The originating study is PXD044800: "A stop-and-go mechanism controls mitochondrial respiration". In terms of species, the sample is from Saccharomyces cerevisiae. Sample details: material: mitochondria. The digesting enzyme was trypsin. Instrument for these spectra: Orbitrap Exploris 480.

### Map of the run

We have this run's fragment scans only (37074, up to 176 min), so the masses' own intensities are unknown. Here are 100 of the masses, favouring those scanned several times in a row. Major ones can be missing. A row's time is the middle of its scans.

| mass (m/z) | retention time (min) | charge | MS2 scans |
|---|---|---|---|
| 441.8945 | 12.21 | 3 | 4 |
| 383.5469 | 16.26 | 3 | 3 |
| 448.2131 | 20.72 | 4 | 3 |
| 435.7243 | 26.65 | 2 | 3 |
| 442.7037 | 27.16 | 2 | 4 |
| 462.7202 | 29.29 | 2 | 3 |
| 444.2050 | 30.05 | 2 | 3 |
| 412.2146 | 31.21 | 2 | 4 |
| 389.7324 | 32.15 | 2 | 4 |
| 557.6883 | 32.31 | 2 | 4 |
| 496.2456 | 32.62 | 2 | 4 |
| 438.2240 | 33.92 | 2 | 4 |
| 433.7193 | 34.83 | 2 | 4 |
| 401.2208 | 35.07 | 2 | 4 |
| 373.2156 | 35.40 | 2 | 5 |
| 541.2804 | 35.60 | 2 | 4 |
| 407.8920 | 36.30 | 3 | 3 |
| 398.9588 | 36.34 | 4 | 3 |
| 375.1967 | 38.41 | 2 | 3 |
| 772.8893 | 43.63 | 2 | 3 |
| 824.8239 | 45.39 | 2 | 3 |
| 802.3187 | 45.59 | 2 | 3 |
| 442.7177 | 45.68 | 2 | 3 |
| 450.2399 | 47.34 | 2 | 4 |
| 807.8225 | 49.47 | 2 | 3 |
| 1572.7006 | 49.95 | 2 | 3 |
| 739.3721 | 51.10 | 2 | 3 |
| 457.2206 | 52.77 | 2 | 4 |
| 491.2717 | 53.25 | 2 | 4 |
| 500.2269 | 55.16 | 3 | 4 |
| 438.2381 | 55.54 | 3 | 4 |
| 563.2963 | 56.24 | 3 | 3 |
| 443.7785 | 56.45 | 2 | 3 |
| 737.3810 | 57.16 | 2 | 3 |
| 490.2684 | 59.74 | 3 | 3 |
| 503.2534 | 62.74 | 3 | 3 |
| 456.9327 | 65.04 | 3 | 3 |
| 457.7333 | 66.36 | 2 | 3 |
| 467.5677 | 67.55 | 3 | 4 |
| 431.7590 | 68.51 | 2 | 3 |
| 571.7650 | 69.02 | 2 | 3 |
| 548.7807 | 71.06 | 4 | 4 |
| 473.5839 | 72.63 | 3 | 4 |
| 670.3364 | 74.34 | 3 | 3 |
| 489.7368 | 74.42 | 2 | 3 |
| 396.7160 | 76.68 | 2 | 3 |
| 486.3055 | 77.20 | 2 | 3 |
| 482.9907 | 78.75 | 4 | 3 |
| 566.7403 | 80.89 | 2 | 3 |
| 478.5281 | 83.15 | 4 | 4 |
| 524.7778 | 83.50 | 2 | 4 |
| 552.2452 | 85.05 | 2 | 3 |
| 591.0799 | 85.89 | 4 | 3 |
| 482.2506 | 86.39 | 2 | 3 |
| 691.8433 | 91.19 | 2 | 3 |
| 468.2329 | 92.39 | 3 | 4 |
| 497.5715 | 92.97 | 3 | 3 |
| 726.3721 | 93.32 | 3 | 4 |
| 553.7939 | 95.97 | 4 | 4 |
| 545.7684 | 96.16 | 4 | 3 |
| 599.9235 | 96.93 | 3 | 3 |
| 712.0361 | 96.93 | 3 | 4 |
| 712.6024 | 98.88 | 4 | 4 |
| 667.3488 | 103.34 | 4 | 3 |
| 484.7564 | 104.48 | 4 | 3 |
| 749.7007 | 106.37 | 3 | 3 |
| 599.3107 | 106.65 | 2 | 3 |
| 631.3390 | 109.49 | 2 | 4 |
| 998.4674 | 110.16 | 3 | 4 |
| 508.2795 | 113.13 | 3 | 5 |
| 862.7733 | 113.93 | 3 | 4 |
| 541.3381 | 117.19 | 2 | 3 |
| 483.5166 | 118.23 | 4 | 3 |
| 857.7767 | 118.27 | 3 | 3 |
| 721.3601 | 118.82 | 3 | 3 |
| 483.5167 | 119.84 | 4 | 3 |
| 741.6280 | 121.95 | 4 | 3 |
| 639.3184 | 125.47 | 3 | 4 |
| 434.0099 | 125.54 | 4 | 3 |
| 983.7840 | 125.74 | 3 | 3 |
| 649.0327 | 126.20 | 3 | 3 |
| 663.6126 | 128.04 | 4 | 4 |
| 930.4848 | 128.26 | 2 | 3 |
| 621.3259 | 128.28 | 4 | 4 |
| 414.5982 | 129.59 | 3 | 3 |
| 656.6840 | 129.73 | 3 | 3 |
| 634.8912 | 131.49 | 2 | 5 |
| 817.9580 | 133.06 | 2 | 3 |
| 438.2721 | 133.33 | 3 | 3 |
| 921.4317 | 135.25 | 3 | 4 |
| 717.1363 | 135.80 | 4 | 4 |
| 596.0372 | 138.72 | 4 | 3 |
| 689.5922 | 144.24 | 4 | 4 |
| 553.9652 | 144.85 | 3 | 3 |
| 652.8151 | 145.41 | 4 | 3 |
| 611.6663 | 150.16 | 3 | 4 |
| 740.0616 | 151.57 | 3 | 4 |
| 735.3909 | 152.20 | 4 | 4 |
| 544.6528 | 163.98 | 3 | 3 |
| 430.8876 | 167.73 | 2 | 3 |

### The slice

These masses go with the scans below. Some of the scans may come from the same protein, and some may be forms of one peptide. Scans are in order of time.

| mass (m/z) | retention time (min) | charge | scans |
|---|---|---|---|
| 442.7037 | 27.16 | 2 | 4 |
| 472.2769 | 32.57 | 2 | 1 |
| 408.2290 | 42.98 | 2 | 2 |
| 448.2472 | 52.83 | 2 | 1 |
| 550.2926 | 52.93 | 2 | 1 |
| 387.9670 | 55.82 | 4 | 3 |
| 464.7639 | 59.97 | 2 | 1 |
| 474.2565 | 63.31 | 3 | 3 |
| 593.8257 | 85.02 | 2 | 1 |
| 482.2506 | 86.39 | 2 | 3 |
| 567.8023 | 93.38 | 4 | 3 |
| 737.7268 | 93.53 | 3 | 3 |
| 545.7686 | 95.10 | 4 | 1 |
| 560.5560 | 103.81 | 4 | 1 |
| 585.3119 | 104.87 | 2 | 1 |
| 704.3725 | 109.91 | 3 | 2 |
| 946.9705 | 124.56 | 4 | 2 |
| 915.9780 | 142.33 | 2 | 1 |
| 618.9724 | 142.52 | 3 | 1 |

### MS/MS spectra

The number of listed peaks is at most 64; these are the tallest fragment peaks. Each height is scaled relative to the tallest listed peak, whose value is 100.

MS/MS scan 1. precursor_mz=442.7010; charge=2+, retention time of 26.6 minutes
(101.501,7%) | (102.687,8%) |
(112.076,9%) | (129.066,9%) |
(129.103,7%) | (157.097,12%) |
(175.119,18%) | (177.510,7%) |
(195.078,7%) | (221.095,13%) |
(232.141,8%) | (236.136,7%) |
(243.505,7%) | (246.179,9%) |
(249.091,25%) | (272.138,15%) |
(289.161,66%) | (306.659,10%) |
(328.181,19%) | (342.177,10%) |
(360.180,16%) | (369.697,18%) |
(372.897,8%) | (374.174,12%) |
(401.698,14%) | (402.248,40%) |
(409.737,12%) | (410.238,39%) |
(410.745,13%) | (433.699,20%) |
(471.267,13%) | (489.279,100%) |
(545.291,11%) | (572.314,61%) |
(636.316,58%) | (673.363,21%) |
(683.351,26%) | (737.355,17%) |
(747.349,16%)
Ranking:
1) M(ox)TM(ox)SLGGR (99%)
Labelled peaks:
* 175.119 = y1
* 221.095 = a2
* 232.141 = y2
* 236.136 = y5-H2O(2+)
* 249.091 = b2
* 272.138 = y3-NH3
* 289.161 = y3
* 360.180 = y7-H2O(2+)
* 402.248 = y4
* 433.699 = p-H2O(2+)
* 471.267 = y5-H2O
* 489.279 = y5
* 572.314 = y6-CH4SO
* 636.316 = y6
* 673.363 = y7-CH4SO
* 737.355 = y7

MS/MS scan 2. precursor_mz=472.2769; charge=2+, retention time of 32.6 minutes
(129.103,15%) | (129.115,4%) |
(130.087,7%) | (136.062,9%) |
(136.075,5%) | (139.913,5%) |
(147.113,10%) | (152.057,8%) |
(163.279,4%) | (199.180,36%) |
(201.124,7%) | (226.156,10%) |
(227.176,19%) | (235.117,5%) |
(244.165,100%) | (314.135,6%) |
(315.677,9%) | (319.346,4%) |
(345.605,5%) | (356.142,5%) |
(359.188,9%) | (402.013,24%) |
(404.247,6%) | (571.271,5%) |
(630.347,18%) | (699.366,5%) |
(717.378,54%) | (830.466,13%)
Ranking:
1) LLSPEEKK (99%)
Labelled peaks:
* 129.103 = y1-H2O
* 130.087 = y1-NH3
* 147.113 = y1
* 199.180 = a2
* 201.124 = int(LS)
* 227.176 = b2
* 314.135 = int(SPE)
* 315.677 = y5(2+)
* 404.247 = y3
* 630.347 = y5
* 699.366 = y6-H2O
* 717.378 = y6
* 830.466 = y7

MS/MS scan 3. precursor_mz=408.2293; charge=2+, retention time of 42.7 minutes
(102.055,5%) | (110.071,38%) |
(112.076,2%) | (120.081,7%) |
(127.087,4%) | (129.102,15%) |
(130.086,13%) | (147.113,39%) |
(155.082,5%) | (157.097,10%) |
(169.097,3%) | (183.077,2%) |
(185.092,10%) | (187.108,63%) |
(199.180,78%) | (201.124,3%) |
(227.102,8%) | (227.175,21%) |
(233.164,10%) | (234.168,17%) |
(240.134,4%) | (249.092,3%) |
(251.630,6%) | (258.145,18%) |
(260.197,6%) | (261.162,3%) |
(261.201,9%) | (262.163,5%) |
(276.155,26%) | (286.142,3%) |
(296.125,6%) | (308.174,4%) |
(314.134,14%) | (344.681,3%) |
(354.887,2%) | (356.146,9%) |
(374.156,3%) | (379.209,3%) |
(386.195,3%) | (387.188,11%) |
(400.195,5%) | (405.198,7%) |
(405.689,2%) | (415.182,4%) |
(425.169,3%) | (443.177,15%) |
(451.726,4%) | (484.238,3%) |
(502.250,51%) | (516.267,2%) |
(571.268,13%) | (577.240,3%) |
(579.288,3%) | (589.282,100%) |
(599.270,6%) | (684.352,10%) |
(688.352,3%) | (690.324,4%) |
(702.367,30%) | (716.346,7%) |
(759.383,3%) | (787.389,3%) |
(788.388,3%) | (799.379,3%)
Compared with scan 2, this peptide measures about 128.10 Da lighter. Shared peaks include that scan's b2 and y1. Moved by the same mass, divided by the ion's charge: that scan's y3 to 276.155 (y2 here), y5 to 502.250 (y4 here), y5(2+) to 251.630 (y4(2+) here), y6 to 589.282 (y5 here), y7 to 702.367 (y6 here).
Ranking:
1) LLSPEEK (99%)
Labelled peaks:
* 102.055 = E immonium
* 129.102 = y1-H2O
* 130.086 = y1-NH3
* 147.113 = y1
* 157.097 = int(SP-CO)
* 185.092 = int(SP)
* 199.180 = a2
* 201.124 = int(LS)
* 227.102 = int(PE)
* 227.175 = b2
* 251.630 = y4(2+)
* 258.145 = y2-H2O
* 276.155 = y2
* 286.142 = y5-H2O(2+)
* 296.125 = int(SPE-H2O)
* 314.134 = int(SPE)
* 356.146 = int(PEE)
* 387.188 = y3-H2O
* 405.198 = y3
* 443.177 = int(SPEE)
* 484.238 = y4-H2O
* 502.250 = y4
* 571.268 = y5-H2O
* 589.282 = y5
* 684.352 = y6-H2O
* 702.367 = y6

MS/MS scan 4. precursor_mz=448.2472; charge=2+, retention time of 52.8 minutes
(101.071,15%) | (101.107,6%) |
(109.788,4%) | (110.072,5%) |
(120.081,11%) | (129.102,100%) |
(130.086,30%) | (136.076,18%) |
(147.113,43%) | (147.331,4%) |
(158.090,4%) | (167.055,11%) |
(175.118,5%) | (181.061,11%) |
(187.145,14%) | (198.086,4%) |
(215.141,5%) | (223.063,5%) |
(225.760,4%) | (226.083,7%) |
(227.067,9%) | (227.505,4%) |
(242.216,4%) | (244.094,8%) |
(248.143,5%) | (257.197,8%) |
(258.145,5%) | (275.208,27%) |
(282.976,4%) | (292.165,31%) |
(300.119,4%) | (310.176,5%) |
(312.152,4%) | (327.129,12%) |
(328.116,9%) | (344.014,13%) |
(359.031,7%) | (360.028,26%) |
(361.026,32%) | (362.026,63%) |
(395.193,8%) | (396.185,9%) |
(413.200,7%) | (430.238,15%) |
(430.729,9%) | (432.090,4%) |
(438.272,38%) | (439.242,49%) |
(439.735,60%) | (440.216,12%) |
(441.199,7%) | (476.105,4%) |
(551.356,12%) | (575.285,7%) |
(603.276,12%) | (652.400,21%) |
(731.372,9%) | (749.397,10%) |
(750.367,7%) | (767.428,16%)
Ranking:
1) QDTLYKK (99%)
Labelled peaks:
* 101.071 = a1
* 101.107 = K immonium
* 129.102 = y1-H2O
* 130.086 = y1-NH3
* 136.076 = Y immonium
* 147.113 = y1
* 187.145 = int(TL-CO)
* 215.141 = int(TL)
* 226.083 = b2-H2O
* 227.067 = b2-NH3
* 244.094 = b2
* 257.197 = y2-H2O
* 275.208 = y2
* 292.165 = int(YK)
* 327.129 = b3-H2O
* 328.116 = b3-NH3
* 438.272 = y3
* 439.242 = p-H2O(2+)
* 439.735 = p-NH3(2+)
* 440.216 = b4-H2O
* 441.199 = b4-NH3
* 551.356 = y4
* 603.276 = b5-H2O
* 652.400 = y5
* 731.372 = b6-H2O
* 767.428 = y6

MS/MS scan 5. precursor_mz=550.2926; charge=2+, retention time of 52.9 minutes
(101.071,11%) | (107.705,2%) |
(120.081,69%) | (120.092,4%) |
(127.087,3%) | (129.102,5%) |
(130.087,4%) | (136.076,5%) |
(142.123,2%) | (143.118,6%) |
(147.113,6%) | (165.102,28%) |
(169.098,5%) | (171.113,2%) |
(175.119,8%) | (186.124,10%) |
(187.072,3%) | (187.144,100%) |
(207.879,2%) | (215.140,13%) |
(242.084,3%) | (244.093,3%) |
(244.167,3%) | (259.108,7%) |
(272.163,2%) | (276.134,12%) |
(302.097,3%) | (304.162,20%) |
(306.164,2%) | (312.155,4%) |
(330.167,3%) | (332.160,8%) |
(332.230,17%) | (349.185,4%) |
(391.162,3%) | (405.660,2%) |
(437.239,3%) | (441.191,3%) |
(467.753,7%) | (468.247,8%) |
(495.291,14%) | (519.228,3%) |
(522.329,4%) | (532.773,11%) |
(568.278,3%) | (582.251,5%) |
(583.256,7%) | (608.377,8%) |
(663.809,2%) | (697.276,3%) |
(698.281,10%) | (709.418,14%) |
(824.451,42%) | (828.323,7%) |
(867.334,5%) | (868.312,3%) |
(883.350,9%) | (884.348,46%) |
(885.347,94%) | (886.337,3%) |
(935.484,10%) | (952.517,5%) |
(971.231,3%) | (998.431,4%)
Ranking:
1) FQDTLYK(cam)K (90%)
Labelled peaks:
* 101.071 = Q immonium
* 120.081 = F immonium
* 129.102 = y1-H2O
* 130.087 = y1-NH3
* 136.076 = Y immonium
* 147.113 = y1
* 259.108 = b2-NH3
* 276.134 = b2
* 312.155 = int(DTL-H2O)
* 330.167 = int(DTL)
* 332.230 = y2
* 391.162 = b3
* 467.753 = y7-H2O(2+)
* 468.247 = y7-NH3(2+)
* 495.291 = y3
* 608.377 = y4
* 709.418 = y5
* 824.451 = y6
* 935.484 = y7-NH3
* 952.517 = y7

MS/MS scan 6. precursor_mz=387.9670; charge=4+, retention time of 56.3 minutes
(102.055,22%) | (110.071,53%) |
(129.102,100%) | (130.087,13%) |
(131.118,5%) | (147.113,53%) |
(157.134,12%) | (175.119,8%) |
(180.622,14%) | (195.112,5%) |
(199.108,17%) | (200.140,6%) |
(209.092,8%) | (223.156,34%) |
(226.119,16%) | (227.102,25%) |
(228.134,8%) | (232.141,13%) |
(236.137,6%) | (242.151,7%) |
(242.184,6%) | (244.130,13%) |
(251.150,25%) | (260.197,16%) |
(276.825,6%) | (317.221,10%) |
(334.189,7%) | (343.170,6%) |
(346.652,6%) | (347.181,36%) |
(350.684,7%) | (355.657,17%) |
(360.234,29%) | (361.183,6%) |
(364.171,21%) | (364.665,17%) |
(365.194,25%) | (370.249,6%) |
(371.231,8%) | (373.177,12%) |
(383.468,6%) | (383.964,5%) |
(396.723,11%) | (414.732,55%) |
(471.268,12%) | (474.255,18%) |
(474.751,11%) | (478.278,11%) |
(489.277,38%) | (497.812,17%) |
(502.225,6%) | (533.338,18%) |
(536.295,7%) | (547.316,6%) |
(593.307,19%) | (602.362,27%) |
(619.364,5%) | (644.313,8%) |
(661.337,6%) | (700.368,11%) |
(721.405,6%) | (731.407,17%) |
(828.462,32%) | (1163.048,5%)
Ranking:
1) HINIDKPELEGRK (99%)
Labelled peaks:
* 102.055 = E immonium
* 110.071 = H immonium
* 129.102 = y1-H2O
* 130.087 = y1-NH3
* 147.113 = y1
* 180.622 = y3(2+)
* 199.108 = int(PE-CO)
* 200.140 = int(IN-CO)
* 209.092 = int(PE-H2O)
* 223.156 = a2
* 227.102 = int(PE)
* 228.134 = int(IN)
* 236.137 = y4-H2O(2+)
* 244.130 = int(DK)
* 251.150 = b2
* 276.825 = y7(3+)
* 343.170 = int(EGR)
* 347.181 = b3-H2O
* 360.234 = y3
* 365.194 = b3
* 383.468 = p-H2O(4+)
* 414.732 = y7(2+)
* 471.268 = y12(3+)
* 474.255 = b8(2+)
* 478.278 = b4
* 489.277 = y4
* 536.295 = y9(2+)
* 593.307 = b5
* 602.362 = y5
* 721.405 = b6
* 731.407 = y6
* 828.462 = y7

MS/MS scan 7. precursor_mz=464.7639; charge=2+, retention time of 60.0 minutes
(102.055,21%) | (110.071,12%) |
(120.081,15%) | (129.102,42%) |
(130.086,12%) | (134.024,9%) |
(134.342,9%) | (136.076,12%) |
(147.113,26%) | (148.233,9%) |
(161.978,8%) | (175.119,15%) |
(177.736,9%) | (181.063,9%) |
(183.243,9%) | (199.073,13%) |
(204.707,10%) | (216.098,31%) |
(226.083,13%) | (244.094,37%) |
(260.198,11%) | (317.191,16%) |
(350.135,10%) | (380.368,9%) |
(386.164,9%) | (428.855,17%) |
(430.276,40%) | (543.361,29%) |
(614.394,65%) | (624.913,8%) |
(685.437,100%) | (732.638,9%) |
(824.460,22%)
Ranking:
1) NEAALIAAR (99%)
Labelled peaks:
* 102.055 = E immonium
* 175.119 = y1
* 216.098 = a2
* 226.083 = b2-H2O
* 244.094 = b2
* 317.191 = y3
* 386.164 = b4
* 430.276 = y4
* 543.361 = y5
* 614.394 = y6
* 685.437 = y7

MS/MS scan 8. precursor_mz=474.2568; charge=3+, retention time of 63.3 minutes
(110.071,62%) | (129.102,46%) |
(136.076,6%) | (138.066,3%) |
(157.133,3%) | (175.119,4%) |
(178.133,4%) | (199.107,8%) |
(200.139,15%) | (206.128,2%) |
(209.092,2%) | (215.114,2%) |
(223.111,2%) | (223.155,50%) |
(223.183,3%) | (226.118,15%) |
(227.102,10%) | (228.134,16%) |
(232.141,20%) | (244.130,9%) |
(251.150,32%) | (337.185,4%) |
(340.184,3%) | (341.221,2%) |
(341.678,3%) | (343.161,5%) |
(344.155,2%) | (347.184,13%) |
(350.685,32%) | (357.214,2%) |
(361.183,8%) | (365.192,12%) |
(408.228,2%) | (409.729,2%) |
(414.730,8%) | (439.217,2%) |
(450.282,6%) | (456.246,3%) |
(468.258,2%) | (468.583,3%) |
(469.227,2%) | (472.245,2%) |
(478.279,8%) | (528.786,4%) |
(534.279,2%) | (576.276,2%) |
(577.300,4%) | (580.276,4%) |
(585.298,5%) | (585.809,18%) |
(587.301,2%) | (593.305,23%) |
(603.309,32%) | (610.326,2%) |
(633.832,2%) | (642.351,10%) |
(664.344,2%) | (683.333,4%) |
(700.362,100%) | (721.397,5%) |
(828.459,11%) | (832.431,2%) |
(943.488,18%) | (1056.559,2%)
Compared with scan 6, this peptide measures about 128.09 Da lighter. Shared peaks include that scan's b2, b3, b4, b5 and b6. Shifted by that mass, divided by the ion's charge: that scan's y3 to 232.141 (y2 here), y4 to 361.183 (y3 here), y6 to 603.309 (y5 here), y7 to 700.362 (y6 here), y7(2+) to 350.685 (y6(2+) here).
Ranking:
1) HINIDKPELEGR (99%)
Labelled peaks:
* 110.071 = H immonium
* 175.119 = y1
* 199.107 = int(PE-CO)
* 200.139 = int(IN-CO)
* 209.092 = int(PE-H2O)
* 215.114 = y2-NH3
* 223.155 = a2
* 227.102 = int(PE)
* 228.134 = int(IN)
* 232.141 = y2
* 244.130 = int(DK)
* 251.150 = b2
* 340.184 = int(PEL)
* 341.221 = int(INI)
* 341.678 = y6-H2O(2+)
* 343.161 = int(NID)
* 344.155 = y3-NH3
* 347.184 = b3-H2O
* 350.685 = y6(2+)
* 357.214 = int(IDK)
* 361.183 = y3
* 365.192 = b3
* 409.729 = b7(2+)
* 414.730 = y7(2+)
* 450.282 = a4
* 456.246 = int(INID)
* 468.258 = p-H2O(3+)
* 468.583 = p-NH3(3+)
* 469.227 = int(PELE)
* 472.245 = y8(2+)
* 478.279 = b4
* 528.786 = y9(2+)
* 576.276 = b5-NH3
* 577.300 = y10-NH3(2+)
* 585.298 = y5-H2O
* 585.809 = y10(2+)
* 593.305 = b5
* 603.309 = y5
* 633.832 = y11-NH3(2+)
* 642.351 = y11(2+)
* 683.333 = y6-NH3
* 700.362 = y6
* 721.397 = b6
* 828.459 = y7
* 943.488 = y8
* 1056.559 = y9

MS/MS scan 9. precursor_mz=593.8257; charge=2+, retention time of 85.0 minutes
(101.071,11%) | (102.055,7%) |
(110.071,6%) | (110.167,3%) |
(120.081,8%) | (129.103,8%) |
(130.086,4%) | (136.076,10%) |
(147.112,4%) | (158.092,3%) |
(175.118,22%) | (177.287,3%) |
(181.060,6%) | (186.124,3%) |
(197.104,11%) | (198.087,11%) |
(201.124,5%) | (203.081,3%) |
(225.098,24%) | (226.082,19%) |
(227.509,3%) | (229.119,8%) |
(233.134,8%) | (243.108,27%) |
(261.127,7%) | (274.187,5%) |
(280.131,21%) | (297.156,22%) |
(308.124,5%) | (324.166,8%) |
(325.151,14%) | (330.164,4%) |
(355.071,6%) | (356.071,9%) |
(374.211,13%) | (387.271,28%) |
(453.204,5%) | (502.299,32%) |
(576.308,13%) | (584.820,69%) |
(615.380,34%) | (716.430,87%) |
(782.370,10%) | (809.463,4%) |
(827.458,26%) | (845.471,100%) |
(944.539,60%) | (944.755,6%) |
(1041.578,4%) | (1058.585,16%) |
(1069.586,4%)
Ranking:
1) QNVETLDIVR (99%)
Labelled peaks:
* 101.071 = a1
* 102.055 = E immonium
* 158.092 = y1-NH3
* 175.118 = y1
* 201.124 = int(VE-CO)
* 225.098 = b2-H2O
* 226.082 = b2-NH3
* 229.119 = int(VE)
* 243.108 = b2
* 274.187 = y2
* 324.166 = b3-H2O
* 325.151 = b3-NH3
* 330.164 = int(VET)
* 387.271 = y3
* 453.204 = b4-H2O
* 502.299 = y4
* 584.820 = p-H2O(2+)
* 615.380 = y5
* 716.430 = y6
* 782.370 = b7-H2O
* 827.458 = y7-H2O
* 845.471 = y7
* 944.539 = y8
* 1058.585 = y9

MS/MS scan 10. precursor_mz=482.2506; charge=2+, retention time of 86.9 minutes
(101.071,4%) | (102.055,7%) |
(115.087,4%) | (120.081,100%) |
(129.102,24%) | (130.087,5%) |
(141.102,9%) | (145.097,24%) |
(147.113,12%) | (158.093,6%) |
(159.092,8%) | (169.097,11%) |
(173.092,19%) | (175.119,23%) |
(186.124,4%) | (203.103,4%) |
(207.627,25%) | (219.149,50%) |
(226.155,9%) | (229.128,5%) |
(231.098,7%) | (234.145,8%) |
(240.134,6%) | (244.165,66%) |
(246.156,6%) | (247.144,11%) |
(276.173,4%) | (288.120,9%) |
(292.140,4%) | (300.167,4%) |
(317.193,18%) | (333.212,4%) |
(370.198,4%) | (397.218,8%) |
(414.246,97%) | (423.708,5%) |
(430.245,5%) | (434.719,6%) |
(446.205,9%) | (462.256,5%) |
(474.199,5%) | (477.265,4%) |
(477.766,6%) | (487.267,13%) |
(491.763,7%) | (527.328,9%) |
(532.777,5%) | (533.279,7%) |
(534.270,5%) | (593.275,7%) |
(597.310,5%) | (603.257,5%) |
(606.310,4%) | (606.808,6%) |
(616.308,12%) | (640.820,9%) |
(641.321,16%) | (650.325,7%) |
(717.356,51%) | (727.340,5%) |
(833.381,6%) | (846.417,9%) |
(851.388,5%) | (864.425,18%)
Ranking:
1) VFTEGWPK (99%)
Labelled peaks:
* 102.055 = E immonium
* 120.081 = F immonium
* 129.102 = y1-H2O
* 130.087 = y1-NH3
* 147.113 = y1
* 159.092 = W immonium
* 203.103 = int(TE-CO)
* 219.149 = a2
* 226.155 = y2-H2O
* 231.098 = int(TE)
* 244.165 = y2
* 247.144 = b2
* 288.120 = int(TEG)
* 423.708 = y7-H2O(2+)
* 430.245 = y3
* 474.199 = int(TEGW)
* 487.267 = y4
* 616.308 = y5
* 717.356 = y6
* 846.417 = y7-H2O
* 864.425 = y7

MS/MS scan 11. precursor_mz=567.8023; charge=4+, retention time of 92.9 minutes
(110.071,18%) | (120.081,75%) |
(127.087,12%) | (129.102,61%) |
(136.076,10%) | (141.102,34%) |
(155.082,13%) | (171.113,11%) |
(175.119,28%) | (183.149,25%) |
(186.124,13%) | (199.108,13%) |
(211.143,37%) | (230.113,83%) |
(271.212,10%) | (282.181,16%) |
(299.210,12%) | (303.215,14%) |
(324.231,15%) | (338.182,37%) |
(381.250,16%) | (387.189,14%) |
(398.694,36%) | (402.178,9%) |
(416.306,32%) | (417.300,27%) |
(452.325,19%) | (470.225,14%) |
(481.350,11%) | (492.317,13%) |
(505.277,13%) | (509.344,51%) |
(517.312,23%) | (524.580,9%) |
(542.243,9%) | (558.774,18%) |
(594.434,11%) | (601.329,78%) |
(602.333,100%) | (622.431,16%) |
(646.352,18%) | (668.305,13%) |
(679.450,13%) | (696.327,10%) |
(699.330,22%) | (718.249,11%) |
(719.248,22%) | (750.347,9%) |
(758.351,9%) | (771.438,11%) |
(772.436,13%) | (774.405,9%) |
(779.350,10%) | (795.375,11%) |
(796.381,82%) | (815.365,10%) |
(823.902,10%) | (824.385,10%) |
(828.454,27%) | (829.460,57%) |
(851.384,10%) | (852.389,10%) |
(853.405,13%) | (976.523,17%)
Ranking: unknown

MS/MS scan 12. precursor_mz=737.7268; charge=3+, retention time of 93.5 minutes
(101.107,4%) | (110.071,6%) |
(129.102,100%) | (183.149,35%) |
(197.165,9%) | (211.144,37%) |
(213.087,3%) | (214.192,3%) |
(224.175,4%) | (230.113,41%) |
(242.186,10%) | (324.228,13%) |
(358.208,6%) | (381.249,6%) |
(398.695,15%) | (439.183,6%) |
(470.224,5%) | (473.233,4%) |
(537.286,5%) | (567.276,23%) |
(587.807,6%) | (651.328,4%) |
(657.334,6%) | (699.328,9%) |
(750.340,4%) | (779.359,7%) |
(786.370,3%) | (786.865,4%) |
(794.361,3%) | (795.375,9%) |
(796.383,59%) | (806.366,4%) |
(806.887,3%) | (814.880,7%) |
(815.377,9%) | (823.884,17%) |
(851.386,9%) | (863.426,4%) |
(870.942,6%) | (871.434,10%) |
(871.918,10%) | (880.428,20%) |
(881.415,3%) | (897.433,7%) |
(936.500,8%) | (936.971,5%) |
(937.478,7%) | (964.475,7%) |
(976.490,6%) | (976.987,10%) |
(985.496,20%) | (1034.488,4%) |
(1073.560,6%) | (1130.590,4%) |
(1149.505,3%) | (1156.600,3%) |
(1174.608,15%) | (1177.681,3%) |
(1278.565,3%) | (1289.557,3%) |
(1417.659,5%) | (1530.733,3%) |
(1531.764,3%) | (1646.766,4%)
Ranking:
1) KIPLLGPTLEDHTPPEDKPN (99%)
Labelled peaks:
* 101.107 = a1
* 110.071 = H immonium
* 183.149 = int(IP-CO)
* 211.144 = int(IP)
* 213.087 = y2-NH3
* 214.192 = a2
* 224.175 = b2-H2O
* 230.113 = y2
* 242.186 = b2
* 324.228 = int(IPL)
* 358.208 = y3
* 381.249 = int(PLLG)
* 398.695 = y7(2+)
* 439.183 = int(PPED)
* 470.224 = int(PEDK)
* 473.233 = y4
* 567.276 = int(PPEDK)
* 657.334 = y18(3+)
* 699.328 = y6
* 779.359 = y7-NH3
* 786.370 = y14-H2O(2+)
* 786.865 = y14-NH3(2+)
* 795.375 = y14(2+)
* 796.383 = y7
* 814.880 = y15-H2O(2+)
* 815.377 = y15-NH3(2+)
* 823.884 = y15(2+)
* 871.918 = y16-NH3(2+)
* 880.428 = y16(2+)
* 897.433 = y8
* 936.971 = y17(2+)
* 937.478 = y17(2+) isotope
* 976.490 = y18-H2O(2+)
* 976.987 = y18-NH3(2+)
* 985.496 = y18(2+)
* 1034.488 = y9
* 1149.505 = y10
* 1177.681 = b11
* 1278.565 = y11
* 1646.766 = y15

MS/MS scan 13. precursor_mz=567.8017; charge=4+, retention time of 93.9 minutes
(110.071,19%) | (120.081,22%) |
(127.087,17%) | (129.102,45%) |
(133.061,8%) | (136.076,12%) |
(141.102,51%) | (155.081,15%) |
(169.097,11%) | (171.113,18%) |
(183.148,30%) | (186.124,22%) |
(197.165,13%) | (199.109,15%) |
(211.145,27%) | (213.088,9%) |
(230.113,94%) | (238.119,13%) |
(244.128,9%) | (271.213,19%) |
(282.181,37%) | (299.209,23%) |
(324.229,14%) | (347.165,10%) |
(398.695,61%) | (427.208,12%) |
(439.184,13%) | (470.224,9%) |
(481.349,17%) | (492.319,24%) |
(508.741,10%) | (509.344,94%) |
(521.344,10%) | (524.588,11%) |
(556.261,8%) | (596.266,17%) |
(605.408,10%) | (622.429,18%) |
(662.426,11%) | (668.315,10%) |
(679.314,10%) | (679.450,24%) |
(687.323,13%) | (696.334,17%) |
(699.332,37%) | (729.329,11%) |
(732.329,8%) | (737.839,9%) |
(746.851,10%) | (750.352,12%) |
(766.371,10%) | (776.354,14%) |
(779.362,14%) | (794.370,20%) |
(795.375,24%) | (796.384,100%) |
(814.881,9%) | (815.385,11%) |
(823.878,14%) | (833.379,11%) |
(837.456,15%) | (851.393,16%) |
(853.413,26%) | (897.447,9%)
Against scan 12, this peptide measures about 57.02 Da heavier. The peaks in common include scan 12's y2, y6, y7, y7(2+), y14(2+) and y15(2+). Moved by the same mass: scan 12's b2 to 299.209.
Ranking:
1) K(cam)IPLLGPTLEDHTPPEDKPN (55%)
2) (cam)-KIPLLGPTLEDHTPPEDKPN (35%)
These differ only in where the modification sits.
Labelled peaks under the best match:
* 110.071 = H immonium
* 127.087 = int(GP-CO)
* 133.061 = y1
* 141.102 = b2-H2O(2+)
* 155.081 = int(GP)
* 171.113 = int(LG)
* 183.148 = int(IP-CO)
* 199.109 = int(PT)
* 211.145 = int(IP)
* 213.088 = y2-NH3
* 230.113 = y2
* 244.128 = int(DK)
* 271.213 = a2
* 282.181 = b2-NH3
* 299.209 = b2
* 324.229 = int(IPL)
* 398.695 = y7(2+)
* 439.184 = int(PPED)
* 470.224 = int(PEDK)
* 481.349 = a4
* 492.319 = b4-NH3
* 508.741 = y9-H2O(2+)
* 509.344 = b4
* 556.261 = int(PTLED)
* 605.408 = b5-NH3
* 622.429 = b5
* 662.426 = b6-NH3
* 679.450 = b6
* 687.323 = y12-H2O(2+)
* 696.334 = y12(2+)
* 699.332 = y6
* 737.839 = y13-H2O(2+)
* 746.851 = y13(2+)
* 779.362 = y7-NH3
* 795.375 = y14(2+)
* 796.384 = y7
* 814.881 = y15-H2O(2+)
* 815.385 = y15-H2O(2+) isotope
* 823.878 = y15(2+)

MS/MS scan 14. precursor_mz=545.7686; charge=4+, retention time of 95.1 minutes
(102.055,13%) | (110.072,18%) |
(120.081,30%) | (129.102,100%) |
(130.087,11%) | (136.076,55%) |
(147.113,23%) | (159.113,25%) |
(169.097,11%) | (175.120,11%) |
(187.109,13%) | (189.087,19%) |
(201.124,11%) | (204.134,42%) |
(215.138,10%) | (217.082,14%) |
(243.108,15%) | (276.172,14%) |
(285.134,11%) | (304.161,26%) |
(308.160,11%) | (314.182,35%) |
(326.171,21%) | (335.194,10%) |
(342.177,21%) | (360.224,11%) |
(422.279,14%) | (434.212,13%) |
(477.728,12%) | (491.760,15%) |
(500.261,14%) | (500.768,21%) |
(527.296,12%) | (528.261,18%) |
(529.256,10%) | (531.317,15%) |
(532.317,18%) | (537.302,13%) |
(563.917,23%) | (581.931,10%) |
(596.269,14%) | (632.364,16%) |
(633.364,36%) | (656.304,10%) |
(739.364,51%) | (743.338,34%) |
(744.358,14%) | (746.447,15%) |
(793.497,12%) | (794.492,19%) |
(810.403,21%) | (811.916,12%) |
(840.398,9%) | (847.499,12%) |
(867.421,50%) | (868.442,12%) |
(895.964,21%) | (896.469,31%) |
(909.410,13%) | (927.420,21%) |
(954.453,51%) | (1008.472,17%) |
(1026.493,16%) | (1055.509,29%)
Ranking:
1) VSEELHFPSVTSGASDDFKK (99%)
Labelled peaks:
* 102.055 = E immonium
* 110.072 = H immonium
* 120.081 = F immonium
* 129.102 = y1-H2O
* 130.087 = y1-NH3
* 147.113 = y1
* 159.113 = a2
* 169.097 = b2-H2O
* 187.109 = b2
* 422.279 = y3
* 434.212 = y8(2+)
* 477.728 = y9(2+)
* 528.261 = y10(2+)
* 537.302 = y4
* 739.364 = y6
* 810.403 = y7
* 867.421 = y8
* 868.442 = y16(2+)
* 954.453 = y9
* 1008.472 = b9-H2O
* 1026.493 = b9
* 1055.509 = y10

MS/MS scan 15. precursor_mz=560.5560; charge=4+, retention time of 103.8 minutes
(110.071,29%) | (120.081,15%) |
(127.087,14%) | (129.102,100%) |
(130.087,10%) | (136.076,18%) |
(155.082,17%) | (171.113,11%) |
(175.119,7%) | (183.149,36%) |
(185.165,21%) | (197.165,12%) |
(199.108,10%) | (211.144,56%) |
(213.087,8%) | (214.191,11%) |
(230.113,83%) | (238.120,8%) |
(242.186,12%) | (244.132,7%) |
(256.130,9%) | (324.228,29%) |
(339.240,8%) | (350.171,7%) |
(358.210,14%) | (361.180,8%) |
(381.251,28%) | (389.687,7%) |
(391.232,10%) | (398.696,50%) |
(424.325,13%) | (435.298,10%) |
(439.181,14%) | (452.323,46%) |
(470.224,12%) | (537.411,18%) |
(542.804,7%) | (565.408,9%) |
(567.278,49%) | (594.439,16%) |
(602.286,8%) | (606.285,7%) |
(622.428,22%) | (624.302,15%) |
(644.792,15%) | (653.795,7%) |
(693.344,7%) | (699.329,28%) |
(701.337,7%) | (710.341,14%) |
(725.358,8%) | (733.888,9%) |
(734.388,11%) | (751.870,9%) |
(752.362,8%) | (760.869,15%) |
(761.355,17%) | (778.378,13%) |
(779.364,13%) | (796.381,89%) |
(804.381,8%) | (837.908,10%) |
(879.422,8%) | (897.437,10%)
Ranking: no peptide assigned

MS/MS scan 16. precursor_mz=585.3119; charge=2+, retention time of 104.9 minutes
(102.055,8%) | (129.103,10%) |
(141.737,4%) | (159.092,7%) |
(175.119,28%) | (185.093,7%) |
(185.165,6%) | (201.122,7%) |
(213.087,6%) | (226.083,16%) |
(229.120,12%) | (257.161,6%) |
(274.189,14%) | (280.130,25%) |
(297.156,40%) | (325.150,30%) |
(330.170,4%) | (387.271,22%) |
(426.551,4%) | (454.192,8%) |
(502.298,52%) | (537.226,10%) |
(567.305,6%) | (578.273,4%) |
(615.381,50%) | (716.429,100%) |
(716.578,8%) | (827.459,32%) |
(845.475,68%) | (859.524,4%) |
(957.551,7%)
Against scan 9, this peptide measures about 17.03 Da lighter. The peaks in common include scan 9's y1, y2, y3, y4, y5, y6 and y7. Shifted by that mass: scan 9's b2 to 226.083.
Ranking:
1) (pyro)-QNVETLDIVR (99%)
Labelled peaks:
* 102.055 = E immonium
* 175.119 = y1
* 201.122 = int(VE-CO)
* 226.083 = b2
* 229.120 = int(VE)
* 257.161 = y2-NH3
* 274.189 = y2
* 297.156 = a3
* 325.150 = b3
* 387.271 = y3
* 454.192 = b4
* 502.298 = y4
* 537.226 = b5-H2O
* 615.381 = y5
* 716.429 = y6
* 827.459 = y7-H2O
* 845.475 = y7

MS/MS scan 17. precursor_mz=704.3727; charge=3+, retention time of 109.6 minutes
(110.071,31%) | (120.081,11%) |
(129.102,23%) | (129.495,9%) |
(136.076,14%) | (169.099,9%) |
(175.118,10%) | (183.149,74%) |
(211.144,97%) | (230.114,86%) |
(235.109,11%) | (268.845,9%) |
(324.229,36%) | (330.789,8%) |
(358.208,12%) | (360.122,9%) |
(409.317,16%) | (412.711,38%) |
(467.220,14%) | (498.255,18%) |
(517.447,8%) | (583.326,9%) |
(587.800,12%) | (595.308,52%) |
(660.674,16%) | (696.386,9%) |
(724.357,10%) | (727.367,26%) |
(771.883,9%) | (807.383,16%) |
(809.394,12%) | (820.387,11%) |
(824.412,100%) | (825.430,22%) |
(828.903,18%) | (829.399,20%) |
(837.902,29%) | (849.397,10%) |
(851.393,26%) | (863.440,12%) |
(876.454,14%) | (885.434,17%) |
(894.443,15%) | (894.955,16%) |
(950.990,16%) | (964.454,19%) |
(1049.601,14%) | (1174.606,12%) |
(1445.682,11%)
Ranking: none found

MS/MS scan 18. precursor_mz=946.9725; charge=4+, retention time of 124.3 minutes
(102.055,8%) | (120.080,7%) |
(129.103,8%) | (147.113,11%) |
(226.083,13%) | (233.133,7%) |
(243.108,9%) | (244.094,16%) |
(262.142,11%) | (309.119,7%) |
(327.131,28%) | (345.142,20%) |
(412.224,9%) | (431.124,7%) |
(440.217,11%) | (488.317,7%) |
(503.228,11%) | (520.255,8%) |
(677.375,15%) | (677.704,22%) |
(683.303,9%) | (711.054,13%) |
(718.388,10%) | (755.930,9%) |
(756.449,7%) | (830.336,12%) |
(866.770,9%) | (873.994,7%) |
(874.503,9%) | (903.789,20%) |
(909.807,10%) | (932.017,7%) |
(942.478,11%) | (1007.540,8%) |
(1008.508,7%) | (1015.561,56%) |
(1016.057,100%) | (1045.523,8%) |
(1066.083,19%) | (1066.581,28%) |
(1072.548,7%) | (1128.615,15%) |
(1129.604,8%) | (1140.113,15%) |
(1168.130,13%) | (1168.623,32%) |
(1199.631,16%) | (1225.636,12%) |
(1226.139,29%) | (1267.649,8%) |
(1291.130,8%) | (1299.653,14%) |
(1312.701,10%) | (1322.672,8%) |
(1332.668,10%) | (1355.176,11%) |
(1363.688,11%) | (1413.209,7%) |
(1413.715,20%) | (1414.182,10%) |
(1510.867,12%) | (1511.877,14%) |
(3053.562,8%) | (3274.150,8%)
Ranking:
1) ENTLNQM(ox)LVEM(ox)DGFTPADHVVVLAGTNRPDILDK (90%)
Labelled peaks:
* 102.055 = a1
* 120.080 = F immonium
* 129.103 = y1-H2O
* 147.113 = y1
* 226.083 = b2-H2O
* 243.108 = int(NQ)
* 244.094 = b2
* 262.142 = y2
* 327.131 = b3-H2O
* 345.142 = b3
* 440.217 = b4-H2O
* 488.317 = y4
* 503.228 = int(LNQM(ox))
* 520.255 = int(PADHV)
* 677.375 = y19(3+)
* 677.704 = y19(3+) isotope
* 683.303 = b6-NH3
* 711.054 = y20(3+)
* 755.930 = y14(2+)
* 830.336 = b7-NH3
* 873.994 = y16(2+)
* 874.503 = y16(2+) isotope
* 942.478 = y26(3+)
* 1015.561 = y19(2+)
* 1016.057 = y19(2+) isotope
* 1066.083 = y20(2+)
* 1066.581 = y20(2+) isotope
* 1128.615 = y10
* 1168.130 = y22(2+)
* 1168.623 = y22(2+) isotope
* 1199.631 = y11
* 1225.636 = y23(2+)
* 1226.139 = y23(2+) isotope
* 1312.701 = y12
* 1355.176 = y25-NH3(2+)
* 1363.688 = y25(2+)
* 1413.209 = y26(2+)
* 1413.715 = y26(2+) isotope
* 1510.867 = y14
* 1511.877 = y14 isotope

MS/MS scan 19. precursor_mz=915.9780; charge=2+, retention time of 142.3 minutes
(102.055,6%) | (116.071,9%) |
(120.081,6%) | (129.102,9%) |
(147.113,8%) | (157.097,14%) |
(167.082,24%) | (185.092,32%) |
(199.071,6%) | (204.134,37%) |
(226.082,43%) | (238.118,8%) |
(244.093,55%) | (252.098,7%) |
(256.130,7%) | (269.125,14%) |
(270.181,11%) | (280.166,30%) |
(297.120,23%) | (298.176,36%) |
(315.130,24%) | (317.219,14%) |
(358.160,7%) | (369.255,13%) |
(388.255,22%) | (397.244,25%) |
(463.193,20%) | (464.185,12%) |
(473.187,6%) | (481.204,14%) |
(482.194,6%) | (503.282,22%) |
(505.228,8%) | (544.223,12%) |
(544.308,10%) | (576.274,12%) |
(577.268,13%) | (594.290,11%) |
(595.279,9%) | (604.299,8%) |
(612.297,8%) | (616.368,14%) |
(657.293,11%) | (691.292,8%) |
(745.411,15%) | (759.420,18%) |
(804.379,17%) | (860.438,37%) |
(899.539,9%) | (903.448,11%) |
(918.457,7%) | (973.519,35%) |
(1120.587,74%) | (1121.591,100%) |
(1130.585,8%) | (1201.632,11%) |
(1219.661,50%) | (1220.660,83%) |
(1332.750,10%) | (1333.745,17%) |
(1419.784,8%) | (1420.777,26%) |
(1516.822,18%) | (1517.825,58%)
Ranking:
1) ENAPSIVFIDEIDAIGK (99%)
Labelled peaks:
* 102.055 = a1
* 120.081 = F immonium
* 129.102 = y1-H2O
* 147.113 = y1
* 157.097 = int(PS-CO)
* 167.082 = int(PS-H2O)
* 185.092 = int(PS)
* 204.134 = y2
* 226.082 = b2-H2O
* 238.118 = int(APS-H2O)
* 244.093 = b2
* 256.130 = int(APS)
* 280.166 = int(PSI-H2O)
* 297.120 = b3-H2O
* 298.176 = int(PSI)
* 315.130 = b3
* 317.219 = y3
* 358.160 = int(IDE)
* 388.255 = y4
* 397.244 = int(PSIV)
* 473.187 = int(DEID)
* 481.204 = b5-H2O
* 482.194 = b5-NH3
* 503.282 = y5
* 505.228 = int(FIDE)
* 594.290 = b6-H2O
* 595.279 = b6-NH3
* 612.297 = b6
* 616.368 = y6
* 745.411 = y7
* 860.438 = y8
* 973.519 = y9
* 1120.587 = y10
* 1121.591 = y10 isotope
* 1219.661 = y11
* 1332.750 = y12
* 1419.784 = y13
* 1516.822 = y14

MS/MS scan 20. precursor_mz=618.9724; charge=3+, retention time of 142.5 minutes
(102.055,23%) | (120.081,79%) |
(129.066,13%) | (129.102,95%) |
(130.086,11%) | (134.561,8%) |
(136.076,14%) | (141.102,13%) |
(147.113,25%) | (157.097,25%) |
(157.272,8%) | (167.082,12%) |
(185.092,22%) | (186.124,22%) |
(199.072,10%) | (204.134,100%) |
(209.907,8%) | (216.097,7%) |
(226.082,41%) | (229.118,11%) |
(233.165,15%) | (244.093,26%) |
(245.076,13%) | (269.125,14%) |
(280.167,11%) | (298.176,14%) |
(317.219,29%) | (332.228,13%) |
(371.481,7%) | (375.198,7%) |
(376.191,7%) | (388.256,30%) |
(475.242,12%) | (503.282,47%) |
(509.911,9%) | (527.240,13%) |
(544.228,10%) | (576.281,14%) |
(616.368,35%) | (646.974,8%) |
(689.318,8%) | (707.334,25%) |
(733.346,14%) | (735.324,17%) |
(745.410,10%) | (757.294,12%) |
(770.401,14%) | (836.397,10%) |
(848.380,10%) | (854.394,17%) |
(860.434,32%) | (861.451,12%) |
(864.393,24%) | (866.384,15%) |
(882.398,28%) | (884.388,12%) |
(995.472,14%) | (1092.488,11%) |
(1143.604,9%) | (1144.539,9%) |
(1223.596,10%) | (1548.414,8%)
Against scan 19, this peptide measures about 23.95 Da heavier. The peaks in common include that scan's y1, y2, y3, y4, y5, y6, y7 and y8.
Ranking:
1) ENAPSIVFIDEIDAIGK, carrying an aluminium ion in place of three protons (+23.958 Da) at an undetermined site (90%)
Labelled peaks:
* 102.055 = E immonium
* 120.081 = F immonium
* 129.102 = y1-H2O
* 130.086 = y1-NH3
* 147.113 = y1
* 157.097 = int(PS-CO)
* 167.082 = int(PS-H2O)
* 185.092 = int(PS)
* 186.124 = y2-H2O
* 204.134 = y2
* 229.118 = int(ID)
* 245.076 = int(DE)
* 280.167 = int(PSI-H2O)
* 298.176 = int(PSI)
* 317.219 = y3
* 388.256 = y4
* 503.282 = y5
* 616.368 = y6
* 707.334 = a7
* 735.324 = b7
* 745.410 = y7
* 854.394 = a8
* 860.434 = y8
* 864.393 = b8-H2O
* 882.398 = b8
* 995.472 = b9
* 1092.488 = b10-H2O

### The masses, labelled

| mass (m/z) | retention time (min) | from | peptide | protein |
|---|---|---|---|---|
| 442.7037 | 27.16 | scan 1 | M(ox)TM(ox)SLGGR | YTA12 |
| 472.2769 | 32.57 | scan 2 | LLSPEEKK | YTA12 |
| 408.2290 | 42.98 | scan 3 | LLSPEEK | YTA12 (or a close relative) |
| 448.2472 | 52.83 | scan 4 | QDTLYKK | QCR10 |
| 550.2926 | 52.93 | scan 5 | FQDTLYK(cam)K | QCR10 |
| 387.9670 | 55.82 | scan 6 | HINIDKPELEGRK | YTA12 |
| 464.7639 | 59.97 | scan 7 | NEAALIAAR | YTA12 (or a close relative) |
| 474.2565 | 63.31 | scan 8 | HINIDKPELEGR | YTA12 |
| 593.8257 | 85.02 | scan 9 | QNVETLDIVR | ACO1 |
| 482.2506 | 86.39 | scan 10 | VFTEGWPK | QCR10 |
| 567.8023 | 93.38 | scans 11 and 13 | K(cam)IPLLGPTLEDHTPPEDKPN (site uncertain) | QCR10 |
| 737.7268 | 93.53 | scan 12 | KIPLLGPTLEDHTPPEDKPN | QCR10 |
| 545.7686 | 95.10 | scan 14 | VSEELHFPSVTSGASDDFKK | YTA12 |
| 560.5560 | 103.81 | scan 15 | not assigned | - |
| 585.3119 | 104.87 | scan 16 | (pyro)-QNVETLDIVR | ACO1 |
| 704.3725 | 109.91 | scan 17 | not assigned | - |
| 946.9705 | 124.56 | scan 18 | ENTLNQM(ox)LVEM(ox)DGFTPADHVVVLAGTNRPDILDK | YTA12 |
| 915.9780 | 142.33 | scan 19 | ENAPSIVFIDEIDAIGK | YTA12 |
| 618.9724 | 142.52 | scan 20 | ENAPSIVFIDEIDAIGK, carrying an aluminium ion in place of three protons (+23.958 Da) at an undetermined site | YTA12 |

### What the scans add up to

- Scans 1, 2, 3, 6, 7, 8, 14, 18, 19 and 20: 9 peptides of Mitochondrial inner membrane m-AAA protease component YTA12 (YTA12, P40341). These scans cover residues 438-454, 469-502, 513-525, 565-573, 601-608 and 665-692 of its 825 residues. 2 of the peptides could also come from a close relative.
- Scans 4, 5, 10, 12 and 13: 4 peptides of Cytochrome b-c1 complex subunit 10, mitochondrial (QCR10, P37299). These scans cover residues 43-77 of its 77 residues.